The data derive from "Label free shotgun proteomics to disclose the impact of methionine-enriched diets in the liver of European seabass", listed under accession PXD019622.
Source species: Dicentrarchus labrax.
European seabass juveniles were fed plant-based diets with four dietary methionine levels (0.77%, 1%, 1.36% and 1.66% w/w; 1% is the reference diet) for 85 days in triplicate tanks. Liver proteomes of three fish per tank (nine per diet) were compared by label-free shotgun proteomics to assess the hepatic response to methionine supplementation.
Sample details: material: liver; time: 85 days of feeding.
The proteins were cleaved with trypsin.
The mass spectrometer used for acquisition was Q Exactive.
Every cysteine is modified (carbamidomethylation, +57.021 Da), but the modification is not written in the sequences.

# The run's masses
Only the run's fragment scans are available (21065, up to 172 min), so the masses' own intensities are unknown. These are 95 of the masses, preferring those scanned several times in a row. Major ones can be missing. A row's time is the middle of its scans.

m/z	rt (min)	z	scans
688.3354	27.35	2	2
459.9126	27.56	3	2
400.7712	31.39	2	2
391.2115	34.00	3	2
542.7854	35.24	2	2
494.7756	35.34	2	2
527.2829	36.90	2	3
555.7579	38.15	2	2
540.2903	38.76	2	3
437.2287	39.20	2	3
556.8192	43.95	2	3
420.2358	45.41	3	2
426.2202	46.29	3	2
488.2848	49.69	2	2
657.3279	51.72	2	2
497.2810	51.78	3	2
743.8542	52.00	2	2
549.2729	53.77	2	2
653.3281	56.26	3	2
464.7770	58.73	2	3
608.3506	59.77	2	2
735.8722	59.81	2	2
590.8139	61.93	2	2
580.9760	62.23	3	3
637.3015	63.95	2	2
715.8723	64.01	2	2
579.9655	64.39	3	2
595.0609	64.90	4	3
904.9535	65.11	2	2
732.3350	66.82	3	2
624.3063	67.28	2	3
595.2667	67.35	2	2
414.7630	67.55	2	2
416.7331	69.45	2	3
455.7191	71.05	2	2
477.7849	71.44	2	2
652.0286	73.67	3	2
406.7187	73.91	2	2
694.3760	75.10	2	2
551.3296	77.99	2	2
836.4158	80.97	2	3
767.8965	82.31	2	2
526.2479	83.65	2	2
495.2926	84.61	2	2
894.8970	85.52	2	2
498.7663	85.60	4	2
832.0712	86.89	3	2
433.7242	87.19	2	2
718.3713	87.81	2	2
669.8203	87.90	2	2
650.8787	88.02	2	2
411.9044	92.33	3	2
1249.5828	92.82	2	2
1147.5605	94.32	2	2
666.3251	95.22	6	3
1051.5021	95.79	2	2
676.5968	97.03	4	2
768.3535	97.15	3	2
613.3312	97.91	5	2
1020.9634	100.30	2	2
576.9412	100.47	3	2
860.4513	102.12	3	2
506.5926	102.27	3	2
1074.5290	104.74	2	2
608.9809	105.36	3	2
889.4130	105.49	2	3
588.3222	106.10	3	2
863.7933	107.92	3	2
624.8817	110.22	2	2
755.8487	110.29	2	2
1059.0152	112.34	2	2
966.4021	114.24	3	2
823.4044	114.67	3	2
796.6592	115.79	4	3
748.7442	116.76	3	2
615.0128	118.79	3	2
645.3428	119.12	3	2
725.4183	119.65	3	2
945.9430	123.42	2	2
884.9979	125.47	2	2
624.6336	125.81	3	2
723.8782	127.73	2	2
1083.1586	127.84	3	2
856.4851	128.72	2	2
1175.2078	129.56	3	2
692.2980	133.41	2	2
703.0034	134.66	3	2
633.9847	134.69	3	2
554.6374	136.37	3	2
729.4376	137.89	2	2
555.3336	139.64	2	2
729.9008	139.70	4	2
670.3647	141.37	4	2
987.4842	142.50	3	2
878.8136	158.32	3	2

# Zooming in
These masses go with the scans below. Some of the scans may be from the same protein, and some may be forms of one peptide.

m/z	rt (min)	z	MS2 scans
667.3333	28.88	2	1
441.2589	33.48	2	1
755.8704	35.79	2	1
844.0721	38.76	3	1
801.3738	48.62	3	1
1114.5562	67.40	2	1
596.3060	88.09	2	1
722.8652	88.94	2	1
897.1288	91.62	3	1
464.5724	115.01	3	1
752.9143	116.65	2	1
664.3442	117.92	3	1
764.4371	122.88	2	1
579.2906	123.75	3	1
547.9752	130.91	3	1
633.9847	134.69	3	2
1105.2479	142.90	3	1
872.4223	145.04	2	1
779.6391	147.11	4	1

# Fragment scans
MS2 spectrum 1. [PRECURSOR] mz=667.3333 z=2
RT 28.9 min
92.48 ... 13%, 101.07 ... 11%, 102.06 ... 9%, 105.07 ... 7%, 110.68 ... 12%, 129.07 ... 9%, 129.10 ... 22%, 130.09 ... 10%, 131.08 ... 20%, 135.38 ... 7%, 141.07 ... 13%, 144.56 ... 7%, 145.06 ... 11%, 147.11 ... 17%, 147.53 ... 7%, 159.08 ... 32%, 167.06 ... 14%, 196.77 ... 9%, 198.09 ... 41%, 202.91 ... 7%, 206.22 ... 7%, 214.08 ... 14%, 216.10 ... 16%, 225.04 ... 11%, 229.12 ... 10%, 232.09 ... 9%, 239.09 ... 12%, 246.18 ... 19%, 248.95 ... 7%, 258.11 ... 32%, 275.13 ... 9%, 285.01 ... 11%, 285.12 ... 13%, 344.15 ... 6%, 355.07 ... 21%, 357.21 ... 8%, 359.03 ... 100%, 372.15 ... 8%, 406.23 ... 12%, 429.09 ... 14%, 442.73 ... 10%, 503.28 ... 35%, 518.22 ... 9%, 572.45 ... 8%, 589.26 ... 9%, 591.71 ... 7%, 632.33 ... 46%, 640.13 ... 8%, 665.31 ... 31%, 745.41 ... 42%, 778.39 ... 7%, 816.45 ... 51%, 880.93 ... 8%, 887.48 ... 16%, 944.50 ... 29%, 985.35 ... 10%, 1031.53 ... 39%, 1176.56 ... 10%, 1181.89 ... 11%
Best match: ASGSSGAALEGAEVK 99%
Source protein: 'Keratin, type II cytoskeletal 8' (KRT8, E6ZFH1)
Fragment annotation:
816.45 → y8
632.33 → y6
745.41 → y7
198.09 → b3-H2O
1031.53 → y11
503.28 → y5
258.11 → int(EGA)
159.08 → b2
944.50 → y10
129.10 → y1-H2O
131.08 → a2
246.18 → y2
147.11 → y1
887.48 → y9
216.10 → b3
214.08 → int(SGS-H2O)
141.07 → b2-H2O
285.12 → b4-H2O
145.06 → int(SG)
101.07 → int(GA-CO)
130.09 → y1-NH3
229.12 → int(EV)
102.06 → E immonium
518.22 → b7
232.09 → int(SGS)
589.26 → b8
129.07 → int(GA)
357.21 → y3-H2O
372.15 → b5-H2O

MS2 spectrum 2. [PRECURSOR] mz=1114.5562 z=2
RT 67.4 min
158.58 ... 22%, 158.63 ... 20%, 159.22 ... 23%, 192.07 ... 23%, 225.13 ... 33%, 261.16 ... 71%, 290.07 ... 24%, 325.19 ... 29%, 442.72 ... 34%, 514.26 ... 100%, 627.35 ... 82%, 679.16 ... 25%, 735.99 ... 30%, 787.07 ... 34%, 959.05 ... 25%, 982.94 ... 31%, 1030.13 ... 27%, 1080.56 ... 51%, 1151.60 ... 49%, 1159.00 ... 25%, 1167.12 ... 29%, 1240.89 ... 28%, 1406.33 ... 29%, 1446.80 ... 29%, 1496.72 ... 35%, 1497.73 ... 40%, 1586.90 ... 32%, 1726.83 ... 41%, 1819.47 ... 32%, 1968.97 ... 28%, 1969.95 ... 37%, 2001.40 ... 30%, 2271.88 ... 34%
Best match: IREDLPNLEASEETEQINK 90%
Source protein: Vacuolar protein sorting-associated protein 35 (vps35, A0A8P4KKY5)
Fragment annotation:
514.26 → b4
627.35 → b5
261.16 → y2
1080.56 → b9
1151.60 → b10
1726.83 → b15
1497.73 → b13 isotope
1496.72 → b13
325.19 → int(LPN)

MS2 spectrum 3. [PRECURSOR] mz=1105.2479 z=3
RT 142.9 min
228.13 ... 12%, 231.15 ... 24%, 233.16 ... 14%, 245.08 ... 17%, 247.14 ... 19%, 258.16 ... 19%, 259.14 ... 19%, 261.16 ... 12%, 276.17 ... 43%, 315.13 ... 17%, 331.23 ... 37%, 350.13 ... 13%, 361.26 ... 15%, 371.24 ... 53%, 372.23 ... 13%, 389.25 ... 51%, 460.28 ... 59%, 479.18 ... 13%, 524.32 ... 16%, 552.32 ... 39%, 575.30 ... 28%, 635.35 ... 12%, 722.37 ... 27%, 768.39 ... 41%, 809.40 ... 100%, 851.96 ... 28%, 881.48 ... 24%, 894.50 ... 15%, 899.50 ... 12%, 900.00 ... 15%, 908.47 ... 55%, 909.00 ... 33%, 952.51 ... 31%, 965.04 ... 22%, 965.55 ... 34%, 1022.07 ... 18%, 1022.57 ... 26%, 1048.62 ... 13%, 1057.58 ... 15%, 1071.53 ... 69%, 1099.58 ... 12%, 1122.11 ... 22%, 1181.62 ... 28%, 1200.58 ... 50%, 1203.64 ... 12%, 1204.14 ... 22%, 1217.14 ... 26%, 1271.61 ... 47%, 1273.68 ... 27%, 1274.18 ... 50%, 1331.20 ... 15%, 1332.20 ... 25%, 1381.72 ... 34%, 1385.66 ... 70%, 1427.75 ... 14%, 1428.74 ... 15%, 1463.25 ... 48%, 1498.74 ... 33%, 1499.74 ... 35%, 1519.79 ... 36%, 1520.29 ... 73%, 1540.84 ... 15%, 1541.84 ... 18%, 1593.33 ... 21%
Best match: KFIYTDIAPRPELASIINAEYVSFDELAK 99%
Source protein: Glyoxylate reductase/hydroxypyruvate reductase (grhprb, A0A8C4IWT2)
Fragment annotation:
809.40 → y7
1520.29 → y27 2+ isotope
1385.66 → y12
1071.53 → y9
460.28 → y4
908.47 → y8
371.24 → b3-H2O
389.25 → b3
1200.58 → y10
1274.18 → y23 2+ isotope
1463.25 → y26 2+
1271.61 → y11
276.17 → b2
768.39 → b6
552.32 → b4
331.23 → y3
1519.79 → y27 2+
1499.74 → y13 isotope
1381.72 → y25 2+
965.55 → b17 2+ isotope
1498.74 → y13
952.51 → b8
851.96 → b15 2+
575.30 → y5
1181.62 → y21 2+
722.37 → y6
1273.68 → y23 2+
1217.14 → y22 2+
1022.57 → b18 2+ isotope
881.48 → b7
1122.11 → b20 2+
1204.14 → b21 2+ isotope
965.04 → b17 2+
1593.33 → y28 2+
258.16 → b2-H2O
259.14 → b2-NH3
1022.07 → b18 2+
245.08 → int(DE)
315.13 → int(NAE)
524.32 → a4
1057.58 → b19 2+
361.26 → a3
1331.20 → y24 2+
900.00 → b16-H2O 2+ isotope
233.16 → int(FI-CO)
350.13 → int(SFD)
479.18 → int(SFDE)
372.23 → b3-NH3
1203.64 → b21 2+
635.35 → b5-H2O
261.16 → int(FI)
228.13 → int(IN)
1099.58 → parent-NH3 3+
899.50 → b16-H2O 2+

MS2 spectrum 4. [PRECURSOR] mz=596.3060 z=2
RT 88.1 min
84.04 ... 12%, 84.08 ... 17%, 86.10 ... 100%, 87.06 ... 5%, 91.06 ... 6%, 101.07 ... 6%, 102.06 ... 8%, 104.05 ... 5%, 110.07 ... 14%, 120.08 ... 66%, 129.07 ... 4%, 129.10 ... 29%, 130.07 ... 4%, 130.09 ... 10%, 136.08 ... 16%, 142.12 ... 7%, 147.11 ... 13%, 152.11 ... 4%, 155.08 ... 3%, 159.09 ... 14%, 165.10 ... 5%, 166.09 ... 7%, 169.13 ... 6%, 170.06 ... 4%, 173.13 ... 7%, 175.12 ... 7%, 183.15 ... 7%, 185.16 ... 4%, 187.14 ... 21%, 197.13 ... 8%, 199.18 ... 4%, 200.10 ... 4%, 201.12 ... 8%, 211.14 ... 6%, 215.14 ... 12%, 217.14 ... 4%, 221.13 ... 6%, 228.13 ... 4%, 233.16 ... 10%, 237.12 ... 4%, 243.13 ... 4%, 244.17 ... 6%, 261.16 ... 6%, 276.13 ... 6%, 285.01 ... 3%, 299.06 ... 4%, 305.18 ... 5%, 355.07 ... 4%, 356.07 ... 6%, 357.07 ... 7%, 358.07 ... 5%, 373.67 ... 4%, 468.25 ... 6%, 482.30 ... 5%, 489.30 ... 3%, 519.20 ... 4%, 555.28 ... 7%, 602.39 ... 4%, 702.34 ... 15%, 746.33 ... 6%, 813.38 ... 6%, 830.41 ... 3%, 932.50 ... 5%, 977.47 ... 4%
Best match: LTFQFSYGTK 99%
Source protein: Sorting and assembly machinery component 50 homolog, like (A0A8C4H9X4)
Fragment annotation:
86.10 → L/I immonium
120.08 → F immonium
129.10 → y1-H2O
187.14 → a2
84.08 → K-NH3 immonium
136.08 → Y immonium
702.34 → y6
147.11 → y1
84.04 → Q-NH3 immonium
215.14 → b2
130.09 → y1-NH3
197.13 → b2-H2O
555.28 → y5
468.25 → y4
813.38 → y7-NH3
276.13 → int(FQ)
101.07 → Q immonium
305.18 → y3
977.47 → y8
830.41 → y7

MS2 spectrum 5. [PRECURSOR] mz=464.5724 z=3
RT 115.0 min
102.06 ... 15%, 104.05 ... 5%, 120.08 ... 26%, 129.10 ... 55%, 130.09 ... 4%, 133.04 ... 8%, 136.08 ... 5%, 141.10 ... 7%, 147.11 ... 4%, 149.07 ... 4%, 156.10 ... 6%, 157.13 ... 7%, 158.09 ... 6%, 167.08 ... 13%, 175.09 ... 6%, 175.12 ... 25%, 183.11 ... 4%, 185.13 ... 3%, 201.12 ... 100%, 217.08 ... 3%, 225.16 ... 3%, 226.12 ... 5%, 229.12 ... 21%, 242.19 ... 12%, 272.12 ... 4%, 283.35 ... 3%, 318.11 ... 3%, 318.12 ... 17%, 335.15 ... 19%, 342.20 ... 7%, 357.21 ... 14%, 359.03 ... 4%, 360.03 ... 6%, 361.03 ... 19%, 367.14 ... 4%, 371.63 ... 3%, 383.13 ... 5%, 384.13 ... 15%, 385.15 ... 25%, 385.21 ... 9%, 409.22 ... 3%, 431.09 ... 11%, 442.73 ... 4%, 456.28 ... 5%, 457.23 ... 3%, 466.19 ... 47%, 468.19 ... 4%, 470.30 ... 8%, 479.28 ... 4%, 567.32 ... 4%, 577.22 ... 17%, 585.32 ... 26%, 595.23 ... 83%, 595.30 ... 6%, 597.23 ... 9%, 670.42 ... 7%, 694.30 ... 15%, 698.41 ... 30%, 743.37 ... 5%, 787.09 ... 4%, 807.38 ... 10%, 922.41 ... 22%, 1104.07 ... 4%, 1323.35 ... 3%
Best match: DILKDLVEMCR 99%
Source protein: Vacuolar protein sorting-associated protein 35 (vps35, A0A8P4KKY5)
Fragment annotation:
201.12 → a2
595.23 → y4
466.19 → y3
698.41 → b6
585.32 → b5
175.12 → y1
922.41 → y7
229.12 → b2
335.15 → y2
577.22 → y4-H2O
318.12 → y2-NH3
694.30 → y5
102.06 → E immonium
357.21 → int(LKD)
242.19 → int(LK)
807.38 → y6
470.30 → b4
133.04 → C(cam) immonium
342.20 → b3
670.42 → a6
158.09 → y1-NH3
104.05 → M immonium
456.28 → int(KDLV)
567.32 → b5-H2O
457.23 → int(DLVE)

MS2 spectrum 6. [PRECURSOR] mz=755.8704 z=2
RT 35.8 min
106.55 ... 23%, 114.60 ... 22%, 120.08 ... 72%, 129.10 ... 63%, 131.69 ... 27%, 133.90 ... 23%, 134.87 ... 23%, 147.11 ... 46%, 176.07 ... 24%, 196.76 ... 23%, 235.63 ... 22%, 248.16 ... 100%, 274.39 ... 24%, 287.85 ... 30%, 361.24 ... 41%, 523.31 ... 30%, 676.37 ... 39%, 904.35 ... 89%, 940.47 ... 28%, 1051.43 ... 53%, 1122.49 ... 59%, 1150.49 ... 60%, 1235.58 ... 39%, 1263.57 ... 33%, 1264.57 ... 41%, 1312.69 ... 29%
Best match: RNECENTFVLTK 90%
Source protein: 'Keratin, type II cytoskeletal 8' (KRT8, E6ZFH1)
Fragment annotation:
248.16 → y2
904.35 → b7
120.08 → F immonium
129.10 → y1-H2O
1150.49 → b9
1122.49 → a9
1051.43 → b8
147.11 → y1
1264.57 → b10 isotope
361.24 → y3
1235.58 → a10
1263.57 → b10

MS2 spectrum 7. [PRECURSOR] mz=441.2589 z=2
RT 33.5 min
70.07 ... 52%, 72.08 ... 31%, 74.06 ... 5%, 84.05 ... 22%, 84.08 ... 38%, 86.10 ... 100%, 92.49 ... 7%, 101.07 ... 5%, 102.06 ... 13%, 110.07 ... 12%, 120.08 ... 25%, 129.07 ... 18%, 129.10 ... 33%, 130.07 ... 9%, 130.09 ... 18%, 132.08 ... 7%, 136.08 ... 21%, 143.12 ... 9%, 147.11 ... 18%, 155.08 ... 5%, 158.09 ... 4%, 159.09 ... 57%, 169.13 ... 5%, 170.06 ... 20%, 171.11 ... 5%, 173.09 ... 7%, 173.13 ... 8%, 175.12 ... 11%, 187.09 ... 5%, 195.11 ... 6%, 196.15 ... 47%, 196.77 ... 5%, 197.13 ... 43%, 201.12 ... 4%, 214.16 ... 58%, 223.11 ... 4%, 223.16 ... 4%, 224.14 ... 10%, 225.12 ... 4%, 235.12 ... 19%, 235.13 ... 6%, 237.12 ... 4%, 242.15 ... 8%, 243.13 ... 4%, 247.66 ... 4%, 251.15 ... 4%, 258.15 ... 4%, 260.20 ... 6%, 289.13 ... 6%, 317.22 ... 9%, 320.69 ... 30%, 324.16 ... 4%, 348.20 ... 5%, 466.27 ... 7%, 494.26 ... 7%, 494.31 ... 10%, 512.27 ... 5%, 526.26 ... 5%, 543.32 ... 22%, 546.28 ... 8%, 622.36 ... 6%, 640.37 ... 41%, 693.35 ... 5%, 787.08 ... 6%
Best match: QIPPEGLK 99%
Source protein: Glyoxylate reductase/hydroxypyruvate reductase (grhprb, A0A8C4IWT2)
Fragment annotation:
86.10 → L/I immonium
214.16 → a2
70.07 → P immonium
640.37 → y6
84.08 → K-NH3 immonium
129.10 → y1-H2O
320.69 → y6 2+
84.05 → E-H2O immonium
543.32 → y5
147.11 → y1
130.09 → y1-NH3
102.06 → E immonium
224.14 → b2-H2O
317.22 → y3
242.15 → b2
494.26 → int(PPEGL)
622.36 → y6-H2O
260.20 → y2
101.07 → a1
225.12 → b2-NH3
324.16 → int(PPE)

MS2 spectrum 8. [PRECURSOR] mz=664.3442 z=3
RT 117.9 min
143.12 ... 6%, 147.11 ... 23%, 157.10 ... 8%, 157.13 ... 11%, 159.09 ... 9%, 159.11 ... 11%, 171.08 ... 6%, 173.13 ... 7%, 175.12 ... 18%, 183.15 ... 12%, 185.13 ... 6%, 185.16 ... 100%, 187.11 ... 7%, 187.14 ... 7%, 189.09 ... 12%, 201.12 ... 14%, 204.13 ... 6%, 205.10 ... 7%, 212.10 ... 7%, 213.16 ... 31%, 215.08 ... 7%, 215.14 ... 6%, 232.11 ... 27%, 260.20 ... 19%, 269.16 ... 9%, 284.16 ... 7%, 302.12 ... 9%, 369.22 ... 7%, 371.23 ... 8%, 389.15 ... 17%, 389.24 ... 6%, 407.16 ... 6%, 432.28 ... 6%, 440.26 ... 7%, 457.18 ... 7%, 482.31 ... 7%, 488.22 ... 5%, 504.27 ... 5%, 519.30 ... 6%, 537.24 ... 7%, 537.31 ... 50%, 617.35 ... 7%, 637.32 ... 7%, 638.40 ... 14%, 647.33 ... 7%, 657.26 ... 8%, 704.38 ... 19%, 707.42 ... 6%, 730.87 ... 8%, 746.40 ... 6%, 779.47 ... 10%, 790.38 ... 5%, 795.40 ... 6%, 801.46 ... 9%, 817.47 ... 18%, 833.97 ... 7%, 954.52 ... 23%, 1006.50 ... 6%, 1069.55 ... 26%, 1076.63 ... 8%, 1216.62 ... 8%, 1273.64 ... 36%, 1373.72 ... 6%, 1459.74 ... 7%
Best match: VLSTMSVGFDHLSLDELK 99%
Source protein: Glyoxylate reductase/hydroxypyruvate reductase (grhprb, A0A8C4IWT2)
Fragment annotation:
185.16 → a2
1273.64 → y11
213.16 → b2
1069.55 → y9
147.11 → y1
954.52 → y8
260.20 → y2
704.38 → y6
817.47 → y7
201.12 → int(LS)
189.09 → int(ST)
159.11 → int(SV-CO)
1216.62 → y10
157.10 → int(VG)
371.23 → y3-H2O
637.32 → y11 2+
617.35 → y5
457.18 → int(GFDH)
1459.74 → y13
173.13 → int(LS-CO)
187.11 → int(SV)
407.16 → int(STMS)
389.24 → y3
171.08 → int(ST-H2O)
504.27 → y4

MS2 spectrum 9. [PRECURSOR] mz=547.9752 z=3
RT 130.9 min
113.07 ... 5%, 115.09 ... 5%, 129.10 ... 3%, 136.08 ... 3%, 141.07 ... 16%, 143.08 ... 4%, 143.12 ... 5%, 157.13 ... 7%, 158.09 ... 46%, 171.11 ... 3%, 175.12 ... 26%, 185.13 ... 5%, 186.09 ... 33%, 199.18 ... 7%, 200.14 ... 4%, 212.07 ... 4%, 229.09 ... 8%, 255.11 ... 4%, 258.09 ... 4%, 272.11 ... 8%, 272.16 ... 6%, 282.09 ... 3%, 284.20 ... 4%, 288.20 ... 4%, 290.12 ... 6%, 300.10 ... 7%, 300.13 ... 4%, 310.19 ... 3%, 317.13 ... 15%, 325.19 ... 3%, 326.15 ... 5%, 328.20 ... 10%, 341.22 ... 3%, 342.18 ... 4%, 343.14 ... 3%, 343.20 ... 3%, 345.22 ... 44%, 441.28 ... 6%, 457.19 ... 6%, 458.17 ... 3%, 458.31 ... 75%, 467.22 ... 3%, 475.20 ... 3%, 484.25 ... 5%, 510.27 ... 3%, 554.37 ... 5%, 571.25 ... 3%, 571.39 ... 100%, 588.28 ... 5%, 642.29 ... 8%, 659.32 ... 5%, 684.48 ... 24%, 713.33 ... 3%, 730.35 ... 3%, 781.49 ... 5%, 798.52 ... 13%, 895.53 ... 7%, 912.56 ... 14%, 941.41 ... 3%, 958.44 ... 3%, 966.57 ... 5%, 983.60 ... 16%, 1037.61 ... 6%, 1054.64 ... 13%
Best match: NAMSALAANNLLLGLR 99%
Source protein: Glyoxylate reductase/hydroxypyruvate reductase (grhprb, A0A8C4IWT2)
Fragment annotation:
571.39 → y5
458.31 → y4
158.09 → a2
345.22 → y3
186.09 → b2
175.12 → y1
684.48 → y6
983.60 → y9
317.13 → b3
912.56 → y8
798.52 → y7
1054.64 → y10
328.20 → y3-NH3
229.09 → int(NN)
642.29 → b7-NH3
272.11 → int(AMS-H2O)
300.10 → b3-NH3
895.53 → y8-NH3
157.13 → int(AL-CO)
272.16 → int(SAL)
1037.61 → y10-NH3
441.28 → y4-NH3
457.19 → b5-H2O
290.12 → int(AMS)
588.28 → b6
143.12 → int(LG-CO)
115.09 → int(AA-CO)
185.13 → int(AL)
659.32 → b7
966.57 → y9-NH3
554.37 → y5-NH3
781.49 → y7-NH3
300.13 → int(ANN)
143.08 → int(AA)
284.20 → int(LLG)
288.20 → y2
342.18 → int(NNL)
475.20 → b5
458.17 → b5-NH3
958.44 → b10
571.25 → b6-NH3
713.33 → b8-NH3
341.22 → int(NLL)
343.20 → int(SALA)
171.11 → int(LG)
730.35 → b8
941.41 → b10-NH3

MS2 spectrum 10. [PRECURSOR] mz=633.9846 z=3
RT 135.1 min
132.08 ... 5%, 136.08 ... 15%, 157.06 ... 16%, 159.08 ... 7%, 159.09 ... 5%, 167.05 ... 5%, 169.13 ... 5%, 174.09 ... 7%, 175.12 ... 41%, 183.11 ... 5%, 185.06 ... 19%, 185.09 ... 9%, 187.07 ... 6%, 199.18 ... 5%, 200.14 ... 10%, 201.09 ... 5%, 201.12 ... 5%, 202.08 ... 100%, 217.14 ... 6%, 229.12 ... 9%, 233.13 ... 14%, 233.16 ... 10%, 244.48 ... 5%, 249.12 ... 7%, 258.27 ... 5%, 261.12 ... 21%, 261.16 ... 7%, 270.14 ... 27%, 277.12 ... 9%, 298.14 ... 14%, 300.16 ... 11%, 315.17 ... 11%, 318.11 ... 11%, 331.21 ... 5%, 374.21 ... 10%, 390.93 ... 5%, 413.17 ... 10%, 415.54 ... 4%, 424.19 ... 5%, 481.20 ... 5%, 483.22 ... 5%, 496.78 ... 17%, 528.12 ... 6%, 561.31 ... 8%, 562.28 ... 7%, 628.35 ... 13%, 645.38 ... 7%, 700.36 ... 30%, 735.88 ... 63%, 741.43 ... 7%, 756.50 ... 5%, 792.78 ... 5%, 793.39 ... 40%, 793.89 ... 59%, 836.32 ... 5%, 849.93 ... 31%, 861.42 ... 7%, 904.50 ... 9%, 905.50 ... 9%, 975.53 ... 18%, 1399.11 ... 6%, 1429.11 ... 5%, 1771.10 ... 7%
Best match: SNIDSMFEAYIANLRR 90%
Source protein: Type II keratin E3 (E3, E6ZFH2)
Fragment annotation:
202.08 → b2
735.88 → y12 2+
793.89 → y13 2+ isotope
175.12 → y1
793.39 → y13 2+
849.93 → y14 2+
185.06 → b2-NH3
136.08 → Y immonium
298.14 → b3-NH3
315.17 → b3
413.17 → b4-NH3
277.12 → int(FE)
229.12 → int(ID)
174.09 → a2
249.12 → int(FE-CO)
201.09 → int(EA)
201.12 → int(ID-CO)

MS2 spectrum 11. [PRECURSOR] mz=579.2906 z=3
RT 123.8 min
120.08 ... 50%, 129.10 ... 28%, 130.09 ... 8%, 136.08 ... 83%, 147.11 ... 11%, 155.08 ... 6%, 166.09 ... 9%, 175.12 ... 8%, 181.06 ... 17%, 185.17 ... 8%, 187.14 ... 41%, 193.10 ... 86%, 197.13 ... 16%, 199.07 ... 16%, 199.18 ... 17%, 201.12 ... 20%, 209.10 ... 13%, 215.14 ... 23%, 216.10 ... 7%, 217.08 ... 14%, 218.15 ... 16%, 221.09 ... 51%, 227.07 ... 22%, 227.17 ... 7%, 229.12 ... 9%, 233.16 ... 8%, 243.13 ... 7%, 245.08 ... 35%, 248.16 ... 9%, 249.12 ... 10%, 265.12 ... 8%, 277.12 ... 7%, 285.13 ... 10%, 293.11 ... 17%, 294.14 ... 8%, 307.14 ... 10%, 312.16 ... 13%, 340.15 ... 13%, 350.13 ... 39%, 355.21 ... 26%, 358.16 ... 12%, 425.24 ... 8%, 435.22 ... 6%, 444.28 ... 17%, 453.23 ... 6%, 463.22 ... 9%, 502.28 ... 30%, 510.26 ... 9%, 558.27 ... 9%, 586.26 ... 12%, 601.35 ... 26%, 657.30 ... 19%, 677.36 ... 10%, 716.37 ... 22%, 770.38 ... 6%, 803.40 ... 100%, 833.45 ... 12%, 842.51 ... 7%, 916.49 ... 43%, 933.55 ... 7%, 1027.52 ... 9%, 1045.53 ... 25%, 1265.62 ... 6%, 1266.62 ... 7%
Best match: EDLLGYEISDVFHAK 99%
Source protein: Sorting and assembly machinery component 50 homolog, like (A0A8C4H9X4)
Fragment annotation:
803.40 → y7
193.10 → int(GY-CO)
136.08 → Y immonium
221.09 → int(GY)
120.08 → F immonium
916.49 → y8
350.13 → int(GYE)
245.08 → b2
502.28 → y4
129.10 → y1-H2O
601.35 → y5
355.21 → y3
1045.53 → y9
215.14 → int(EI-CO)
716.37 → y6
227.07 → b2-H2O
201.12 → y2-NH3
199.18 → int(LL-CO)
293.11 → int(YE)
218.15 → y2
217.08 → a2
340.15 → b3-H2O
209.10 → int(HA)
358.16 → b3
147.11 → y1
285.13 → int(FH)
229.12 → int(DL)
1027.52 → y9-H2O
463.22 → int(LGYE)
510.26 → b5-H2O
265.12 → int(YE-CO)
130.09 → y1-NH3
243.13 → int(EI)
1266.62 → y11 isotope
227.17 → int(LL)
1265.62 → y11
453.23 → b4-H2O

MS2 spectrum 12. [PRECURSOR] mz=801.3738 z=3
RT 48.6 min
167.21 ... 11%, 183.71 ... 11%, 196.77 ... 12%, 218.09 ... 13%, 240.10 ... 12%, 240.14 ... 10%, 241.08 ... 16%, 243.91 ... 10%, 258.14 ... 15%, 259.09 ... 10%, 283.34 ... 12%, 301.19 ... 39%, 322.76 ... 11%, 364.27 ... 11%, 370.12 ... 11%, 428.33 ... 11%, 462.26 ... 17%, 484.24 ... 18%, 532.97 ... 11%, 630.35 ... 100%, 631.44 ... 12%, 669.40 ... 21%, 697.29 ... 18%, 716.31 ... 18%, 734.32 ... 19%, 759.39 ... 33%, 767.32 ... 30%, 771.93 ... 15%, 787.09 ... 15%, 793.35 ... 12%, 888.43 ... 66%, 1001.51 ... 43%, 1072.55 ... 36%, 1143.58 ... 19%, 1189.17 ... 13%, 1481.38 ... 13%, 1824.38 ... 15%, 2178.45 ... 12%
Best match: VEKEEEEEEQAAIEEPASVEK 90%
Source protein: 'Keratin, type II cytoskeletal 8' (KRT8, E6ZFH1)
Fragment annotation:
630.35 → y6
888.43 → y8
1001.51 → y9
1072.55 → y10
759.39 → y7
1143.58 → y11
484.24 → int(PASVE)
462.26 → y4
241.08 → int(EE-H2O)
258.14 → y2-H2O
259.09 → int(EE)

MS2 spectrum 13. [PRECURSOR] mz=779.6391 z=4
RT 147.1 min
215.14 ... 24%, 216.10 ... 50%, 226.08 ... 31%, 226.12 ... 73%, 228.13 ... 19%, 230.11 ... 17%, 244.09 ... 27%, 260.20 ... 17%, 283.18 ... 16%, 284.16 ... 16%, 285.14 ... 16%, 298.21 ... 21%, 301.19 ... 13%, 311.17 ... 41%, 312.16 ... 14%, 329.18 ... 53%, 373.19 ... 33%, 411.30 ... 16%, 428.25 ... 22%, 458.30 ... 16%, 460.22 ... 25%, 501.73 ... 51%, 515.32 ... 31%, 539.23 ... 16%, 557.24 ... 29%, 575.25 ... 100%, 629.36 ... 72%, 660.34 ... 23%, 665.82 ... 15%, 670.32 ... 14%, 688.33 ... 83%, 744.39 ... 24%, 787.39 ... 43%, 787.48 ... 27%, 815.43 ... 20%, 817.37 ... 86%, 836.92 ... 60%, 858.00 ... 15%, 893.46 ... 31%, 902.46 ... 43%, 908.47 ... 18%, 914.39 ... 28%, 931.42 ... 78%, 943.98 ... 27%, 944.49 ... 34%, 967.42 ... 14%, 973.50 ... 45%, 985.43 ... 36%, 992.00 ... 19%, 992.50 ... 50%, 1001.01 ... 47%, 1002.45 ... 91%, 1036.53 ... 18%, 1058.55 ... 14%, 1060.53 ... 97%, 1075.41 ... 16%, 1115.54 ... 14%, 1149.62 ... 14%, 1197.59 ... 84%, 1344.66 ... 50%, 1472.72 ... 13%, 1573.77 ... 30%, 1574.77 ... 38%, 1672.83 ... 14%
Best match: PQFSDLENAINTLVTQFHSASADNGPTLK 99%
Source protein: S100/CaBP-9k-type calcium binding subdomain domain-containing protein (s100v2, A0A8P4G8D6)
Fragment annotation:
575.25 → b5
1060.53 → y11
1002.45 → b9
817.37 → b7
1197.59 → y12
688.33 → b6
931.42 → b8
226.12 → b2
629.36 → y6
836.92 → y16 2+
329.18 → int(INT)
1344.66 → y13
216.10 → int(NT)
992.50 → y19-NH3 2+
1001.01 → y19 2+
973.50 → y10
787.39 → y15 2+
902.46 → y9
311.17 → int(INT-H2O)
1574.77 → y15 isotope
985.43 → b9-NH3
944.49 → y18 2+ isotope
373.19 → b3
226.08 → int(EN-H2O)
893.46 → y17 2+
515.32 → y5
1573.77 → y15
557.24 → b5-H2O
914.39 → b8-NH3
943.98 → y18 2+
244.09 → int(EN)
460.22 → b4
215.14 → int(TL)
744.39 → y7
660.34 → a6
428.25 → int(NTLV)
815.43 → y8
992.00 → y19-H2O 2+
228.13 → int(IN)
230.11 → int(TQ)
260.20 → y2
458.30 → y4
285.14 → int(FH)
1115.54 → b10
1672.83 → y16
670.32 → b6-H2O
1472.72 → y14

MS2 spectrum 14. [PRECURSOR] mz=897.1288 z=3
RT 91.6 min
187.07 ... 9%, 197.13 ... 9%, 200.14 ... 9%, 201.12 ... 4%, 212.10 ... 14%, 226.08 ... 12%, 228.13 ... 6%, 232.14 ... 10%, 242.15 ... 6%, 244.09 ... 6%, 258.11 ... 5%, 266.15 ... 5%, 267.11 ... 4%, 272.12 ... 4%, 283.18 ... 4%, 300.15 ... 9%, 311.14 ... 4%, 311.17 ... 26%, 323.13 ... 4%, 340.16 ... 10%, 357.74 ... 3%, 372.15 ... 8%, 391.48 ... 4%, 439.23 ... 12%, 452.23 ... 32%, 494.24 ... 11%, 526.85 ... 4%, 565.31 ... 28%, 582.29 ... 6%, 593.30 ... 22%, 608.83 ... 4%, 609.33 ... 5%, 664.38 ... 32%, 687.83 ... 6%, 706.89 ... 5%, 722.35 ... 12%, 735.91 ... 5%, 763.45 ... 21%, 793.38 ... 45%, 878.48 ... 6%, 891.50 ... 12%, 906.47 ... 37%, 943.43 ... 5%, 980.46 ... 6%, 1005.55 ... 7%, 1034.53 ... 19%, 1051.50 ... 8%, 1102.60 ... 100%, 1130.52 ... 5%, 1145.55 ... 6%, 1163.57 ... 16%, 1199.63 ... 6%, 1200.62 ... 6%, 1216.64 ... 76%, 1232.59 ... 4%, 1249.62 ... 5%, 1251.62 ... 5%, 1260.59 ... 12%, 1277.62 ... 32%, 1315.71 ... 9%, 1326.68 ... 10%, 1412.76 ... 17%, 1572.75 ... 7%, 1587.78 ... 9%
Best match: NLEHVEALQENPVNPNQVVIGYGR 99%
Source protein: LLGL scribble cell polarity complex component 2 (llgl2, A0A8C4EP46)
Fragment annotation:
1102.60 → y10
1216.64 → y11
793.38 → b7
906.47 → b8
452.23 → y4
664.38 → y6
1277.62 → b11
565.31 → y5
311.17 → int(NPV)
593.30 → b5
763.45 → y7
1034.53 → b9
1412.76 → y13
1163.57 → b10
212.10 → int(NP)
722.35 → b6
439.23 → int(PNQV)
226.08 → int(EN-H2O)
1260.59 → b11-NH3
891.50 → y8
494.24 → b4
232.14 → y2
340.16 → int(PNQ)
1587.78 → b14
197.13 → int(PV)
200.14 → a2
300.15 → int(VEA)
1315.71 → y12
372.15 → int(QEN)
1005.55 → y9
582.29 → b10 2+
878.48 → a8
244.09 → int(EN)
242.15 → int(LQ)
1145.55 → b10-H2O
228.13 → b2
687.83 → b12 2+
706.89 → y13 2+
258.11 → int(QE)
609.33 → y11 2+ isotope
1249.62 → b23-NH3 2+
608.83 → y11 2+
267.11 → int(EH)

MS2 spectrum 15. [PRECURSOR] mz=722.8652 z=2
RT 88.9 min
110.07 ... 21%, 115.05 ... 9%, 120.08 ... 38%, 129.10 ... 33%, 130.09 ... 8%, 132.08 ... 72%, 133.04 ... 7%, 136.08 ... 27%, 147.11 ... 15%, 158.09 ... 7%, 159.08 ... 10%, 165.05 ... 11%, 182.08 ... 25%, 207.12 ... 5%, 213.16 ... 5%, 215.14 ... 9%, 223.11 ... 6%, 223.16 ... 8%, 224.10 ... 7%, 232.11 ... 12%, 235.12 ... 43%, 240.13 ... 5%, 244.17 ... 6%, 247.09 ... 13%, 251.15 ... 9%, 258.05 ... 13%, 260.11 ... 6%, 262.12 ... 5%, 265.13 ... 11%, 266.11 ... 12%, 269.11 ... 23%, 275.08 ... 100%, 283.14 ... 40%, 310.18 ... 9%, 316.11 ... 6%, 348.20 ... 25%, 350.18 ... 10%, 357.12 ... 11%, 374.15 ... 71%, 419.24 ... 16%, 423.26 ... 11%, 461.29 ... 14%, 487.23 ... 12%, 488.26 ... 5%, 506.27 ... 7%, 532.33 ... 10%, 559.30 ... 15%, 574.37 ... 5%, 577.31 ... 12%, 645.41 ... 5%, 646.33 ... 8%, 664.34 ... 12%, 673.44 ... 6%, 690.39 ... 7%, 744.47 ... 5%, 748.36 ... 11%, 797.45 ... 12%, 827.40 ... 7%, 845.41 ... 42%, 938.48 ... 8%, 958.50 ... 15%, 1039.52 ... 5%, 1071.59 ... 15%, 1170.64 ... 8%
Best match: NCVILPHIASASY 99%
Source protein: Glyoxylate reductase/hydroxypyruvate reductase (grhprb, A0A8C4IWT2)
Fragment annotation:
275.08 → b2
374.15 → b3
235.12 → int(PH)
845.41 → y8
136.08 → Y immonium
348.20 → int(LPH)
182.08 → y1
269.11 → y2
110.07 → H immonium
419.24 → int(PHIA)
1071.59 → y10
958.50 → y9
461.29 → int(ILPH)
247.09 → a2
258.05 → b2-NH3
487.23 → b4
577.31 → int(PHIASA)
232.11 → int(CV-CO)
748.36 → y7
357.12 → b3-NH3
159.08 → int(AS)
251.15 → int(HI)
223.16 → int(HI-CO)
1170.64 → y11
827.40 → y8-H2O
506.27 → int(PHIAS)
133.04 → C(cam) immonium
260.11 → int(CV)
207.12 → int(PH-CO)
213.16 → int(VI)

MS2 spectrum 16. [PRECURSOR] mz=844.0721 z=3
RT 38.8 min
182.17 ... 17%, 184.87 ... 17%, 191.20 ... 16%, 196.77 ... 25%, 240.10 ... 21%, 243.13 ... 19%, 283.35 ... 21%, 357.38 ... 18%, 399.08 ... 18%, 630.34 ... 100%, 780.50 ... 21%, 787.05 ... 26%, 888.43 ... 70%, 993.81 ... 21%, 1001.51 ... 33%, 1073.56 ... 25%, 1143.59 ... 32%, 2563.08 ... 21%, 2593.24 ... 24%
Compared with scan 12, the neutral mass is about 128.09 Da heavier. Recurring here: scan 12's y6, y8, y9 and y11.
Best match: KVEKEEEEEEQAAIEEPASVEK 60%; else something else 40%
Source protein: 'Keratin, type II cytoskeletal 8' (KRT8, E6ZFH1), if the peptide is right
Fragment annotation:
630.34 → y6
888.43 → y8
1001.51 → y9
1143.59 → y11
243.13 → int(IE)

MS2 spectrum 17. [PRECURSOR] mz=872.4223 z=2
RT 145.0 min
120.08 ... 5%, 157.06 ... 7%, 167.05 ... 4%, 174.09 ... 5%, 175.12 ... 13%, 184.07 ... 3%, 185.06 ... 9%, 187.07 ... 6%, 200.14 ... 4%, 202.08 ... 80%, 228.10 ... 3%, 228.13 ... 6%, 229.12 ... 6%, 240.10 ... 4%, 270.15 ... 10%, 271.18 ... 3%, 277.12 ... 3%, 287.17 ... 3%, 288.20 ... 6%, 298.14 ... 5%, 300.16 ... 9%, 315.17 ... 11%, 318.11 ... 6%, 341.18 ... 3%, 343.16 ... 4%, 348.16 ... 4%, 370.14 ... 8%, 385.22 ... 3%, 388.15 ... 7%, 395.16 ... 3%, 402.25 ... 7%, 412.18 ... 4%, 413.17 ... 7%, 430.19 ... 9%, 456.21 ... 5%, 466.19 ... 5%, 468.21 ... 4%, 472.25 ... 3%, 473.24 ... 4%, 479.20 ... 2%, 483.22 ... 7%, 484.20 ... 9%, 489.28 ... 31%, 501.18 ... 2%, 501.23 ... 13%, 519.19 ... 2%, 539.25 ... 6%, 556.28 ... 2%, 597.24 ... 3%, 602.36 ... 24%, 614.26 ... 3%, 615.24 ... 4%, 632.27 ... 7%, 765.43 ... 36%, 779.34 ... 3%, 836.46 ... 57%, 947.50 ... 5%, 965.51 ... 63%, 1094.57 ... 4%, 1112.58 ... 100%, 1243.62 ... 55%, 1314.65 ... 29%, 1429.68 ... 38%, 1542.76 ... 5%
Relative to scan 10, the neutral mass is about 156.10 Da lighter. Shared peaks include scan 10's b2, b3 and y1.
Best match: SNIDSMFEAYIANLR 90%
Source protein: Type II keratin E3 (E3, E6ZFH2)
Fragment annotation:
202.08 → b2
1429.68 → y12
1314.65 → y11
175.12 → y1
315.17 → b3
430.19 → b4
185.06 → b2-NH3
413.17 → b4-NH3
402.25 → y3
288.20 → y2
120.08 → F immonium
174.09 → a2
298.14 → b3-NH3
1542.76 → y13
348.16 → int(FEA)
412.18 → b4-H2O
343.16 → int(NID)
287.17 → a3
271.18 → y2-NH3
385.22 → y3-NH3
184.07 → b2-H2O
479.20 → int(MFEA)

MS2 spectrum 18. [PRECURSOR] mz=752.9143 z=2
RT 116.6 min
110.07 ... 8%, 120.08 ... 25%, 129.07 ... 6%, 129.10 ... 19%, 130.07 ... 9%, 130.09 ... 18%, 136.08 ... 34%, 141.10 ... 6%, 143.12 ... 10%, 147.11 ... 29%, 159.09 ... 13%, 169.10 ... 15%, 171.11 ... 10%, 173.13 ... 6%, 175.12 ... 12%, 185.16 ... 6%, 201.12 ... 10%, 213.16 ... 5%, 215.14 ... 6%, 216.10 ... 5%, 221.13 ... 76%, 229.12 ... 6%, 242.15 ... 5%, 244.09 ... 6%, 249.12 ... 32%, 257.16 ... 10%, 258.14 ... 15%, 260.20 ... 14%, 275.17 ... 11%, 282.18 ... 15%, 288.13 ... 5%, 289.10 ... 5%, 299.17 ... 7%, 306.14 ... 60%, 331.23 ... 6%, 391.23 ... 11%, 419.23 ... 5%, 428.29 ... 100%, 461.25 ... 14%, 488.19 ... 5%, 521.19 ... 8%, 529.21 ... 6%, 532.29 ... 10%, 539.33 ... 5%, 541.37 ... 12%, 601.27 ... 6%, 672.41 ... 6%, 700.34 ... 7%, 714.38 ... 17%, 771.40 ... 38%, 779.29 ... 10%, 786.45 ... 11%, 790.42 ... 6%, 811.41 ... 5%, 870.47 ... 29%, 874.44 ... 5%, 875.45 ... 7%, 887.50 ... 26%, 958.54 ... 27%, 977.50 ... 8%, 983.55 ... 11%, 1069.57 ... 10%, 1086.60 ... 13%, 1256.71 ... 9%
Best match: TFGLQATNMLPALK 99%
Source protein: Ubiquinone biosynthesis monooxygenase COQ6, mitochondrial (COQ6, A0A8C4F4T4)
Fragment annotation:
428.29 → y4
221.13 → a2
306.14 → b3
249.12 → b2
870.47 → y8-NH3
147.11 → y1
958.54 → y9
887.50 → y8
120.08 → F immonium
129.10 → y1-H2O
130.09 → y1-NH3
169.10 → int(PA)
282.18 → int(LPA)
260.20 → y2
1086.60 → y10
541.37 → y5
786.45 → y7
391.23 → a4
1069.57 → y10-NH3
143.12 → int(GL-CO)
171.11 → int(GL)
1256.71 → y12
299.17 → int(GLQ)
672.41 → y6
331.23 → y3
141.10 → int(PA-CO)
216.10 → int(TN)
242.15 → int(LQ)
288.13 → b3-H2O
419.23 → b4

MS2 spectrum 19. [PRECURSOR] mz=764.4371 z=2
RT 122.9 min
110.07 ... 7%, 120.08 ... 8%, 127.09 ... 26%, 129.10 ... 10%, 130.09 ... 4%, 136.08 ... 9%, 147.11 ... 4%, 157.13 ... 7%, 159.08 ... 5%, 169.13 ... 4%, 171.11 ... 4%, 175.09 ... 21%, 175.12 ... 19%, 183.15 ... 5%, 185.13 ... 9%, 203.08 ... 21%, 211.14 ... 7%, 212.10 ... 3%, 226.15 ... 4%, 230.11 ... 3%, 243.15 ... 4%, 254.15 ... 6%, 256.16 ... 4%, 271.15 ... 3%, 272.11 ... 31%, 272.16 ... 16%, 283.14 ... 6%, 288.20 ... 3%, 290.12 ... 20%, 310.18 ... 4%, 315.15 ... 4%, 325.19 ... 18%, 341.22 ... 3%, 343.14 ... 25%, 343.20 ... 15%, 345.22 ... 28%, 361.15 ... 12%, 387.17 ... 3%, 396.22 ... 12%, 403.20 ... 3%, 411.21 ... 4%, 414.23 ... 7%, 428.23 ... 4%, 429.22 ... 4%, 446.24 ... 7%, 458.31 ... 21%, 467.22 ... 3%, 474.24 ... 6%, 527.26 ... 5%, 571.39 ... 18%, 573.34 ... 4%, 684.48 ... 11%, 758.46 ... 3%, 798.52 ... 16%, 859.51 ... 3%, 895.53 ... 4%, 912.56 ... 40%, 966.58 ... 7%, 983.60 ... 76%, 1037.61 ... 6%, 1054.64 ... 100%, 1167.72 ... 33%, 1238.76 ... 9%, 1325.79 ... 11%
Relative to scan 9, this peptide measures about 114.04 Da lighter. Shared peaks include that scan's y3, y4, y5, y6, y7, y8, y9 and y10. Shifted by that mass: scan 9's b3 to 203.08 (b2 here), b5 to 361.15 (b4 here), b6 to 474.24 (b5 here).
Best match: AMSALAANNLLLGLR 99%
Source protein: Glyoxylate reductase/hydroxypyruvate reductase (grhprb, A0A8C4IWT2)
Fragment annotation:
1054.64 → y10
983.60 → y9
912.56 → y8
1167.72 → y11
272.11 → b3-H2O
345.22 → y3
343.14 → b4-H2O
458.31 → y4
175.09 → a2
203.08 → b2
290.12 → b3
175.12 → y1
571.39 → y5
272.16 → int(SAL)
798.52 → y7
343.20 → int(SALA)
361.15 → b4
684.48 → y6
1325.79 → y13
185.13 → int(AL)
1238.76 → y12
446.24 → a5
966.58 → y9-NH3
157.13 → int(AL-CO)
254.15 → int(SAL-H2O)
474.24 → b5
1037.61 → y10-NH3
527.26 → b6-H2O
159.08 → int(SA)
895.53 → y8-NH3
256.16 → int(ALA)
171.11 → int(LG)
403.20 → int(MSAL)
341.22 → int(NLL)
288.20 → y2

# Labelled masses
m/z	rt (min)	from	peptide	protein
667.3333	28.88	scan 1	ASGSSGAALEGAEVK	KRT8
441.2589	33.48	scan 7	QIPPEGLK	grhprb
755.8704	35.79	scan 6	RNECENTFVLTK	KRT8
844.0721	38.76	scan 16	KVEKEEEEEEQAAIEEPASVEK (uncertain)	KRT8, if the peptide is right
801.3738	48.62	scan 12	VEKEEEEEEQAAIEEPASVEK	KRT8
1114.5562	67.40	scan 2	IREDLPNLEASEETEQINK	vps35
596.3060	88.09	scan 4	LTFQFSYGTK	Sorting and assembly machinery component 50 homolog, like (A0A8C4H9X4)
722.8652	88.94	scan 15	NCVILPHIASASY	grhprb
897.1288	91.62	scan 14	NLEHVEALQENPVNPNQVVIGYGR	llgl2
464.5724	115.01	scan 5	DILKDLVEMCR	vps35
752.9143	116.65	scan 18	TFGLQATNMLPALK	COQ6
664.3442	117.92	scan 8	VLSTMSVGFDHLSLDELK	grhprb
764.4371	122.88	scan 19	AMSALAANNLLLGLR	grhprb
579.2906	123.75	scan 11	EDLLGYEISDVFHAK	Sorting and assembly machinery component 50 homolog, like (A0A8C4H9X4)
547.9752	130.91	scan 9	NAMSALAANNLLLGLR	grhprb
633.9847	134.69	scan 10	SNIDSMFEAYIANLRR	Type II keratin E3 (E6ZFH2)
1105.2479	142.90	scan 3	KFIYTDIAPRPELASIINAEYVSFDELAK	grhprb
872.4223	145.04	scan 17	SNIDSMFEAYIANLR	Type II keratin E3 (E6ZFH2)
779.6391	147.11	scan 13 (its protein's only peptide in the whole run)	PQFSDLENAINTLVTQFHSASADNGPTLK	s100v2 (rests on one peptide)

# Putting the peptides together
- Scans 1, 6 and 12: 3 peptides of 'Keratin, type II cytoskeletal 8' (KRT8, E6ZFH1). These scans cover residues 229-240, 484-498 and 521-541 of its 557 residues. Scan 16 may belong here too.
- Scans 2 and 5: 2 peptides of Vacuolar protein sorting-associated protein 35 (vps35, A0A8P4KKY5). These scans cover residues 128-138 and 752-770 of its 798 residues.
- Scans 3, 7, 8, 9, 15 and 19: 6 peptides of Glyoxylate reductase/hydroxypyruvate reductase (grhprb, A0A8C4IWT2). These scans cover residues 44-51, 108-125, 210-238, 318-330 and 334-349 of its 359 residues.
- Scans 4 and 11: 2 peptides of Sorting and assembly machinery component 50 homolog, like (A0A8C4H9X4). These scans cover residues 61-75 and 160-169 of its 461 residues.
- Scans 10 and 17: 2 peptides of Type II keratin E3 (E3, E6ZFH2). These scans cover residues 141-156 of its 480 residues.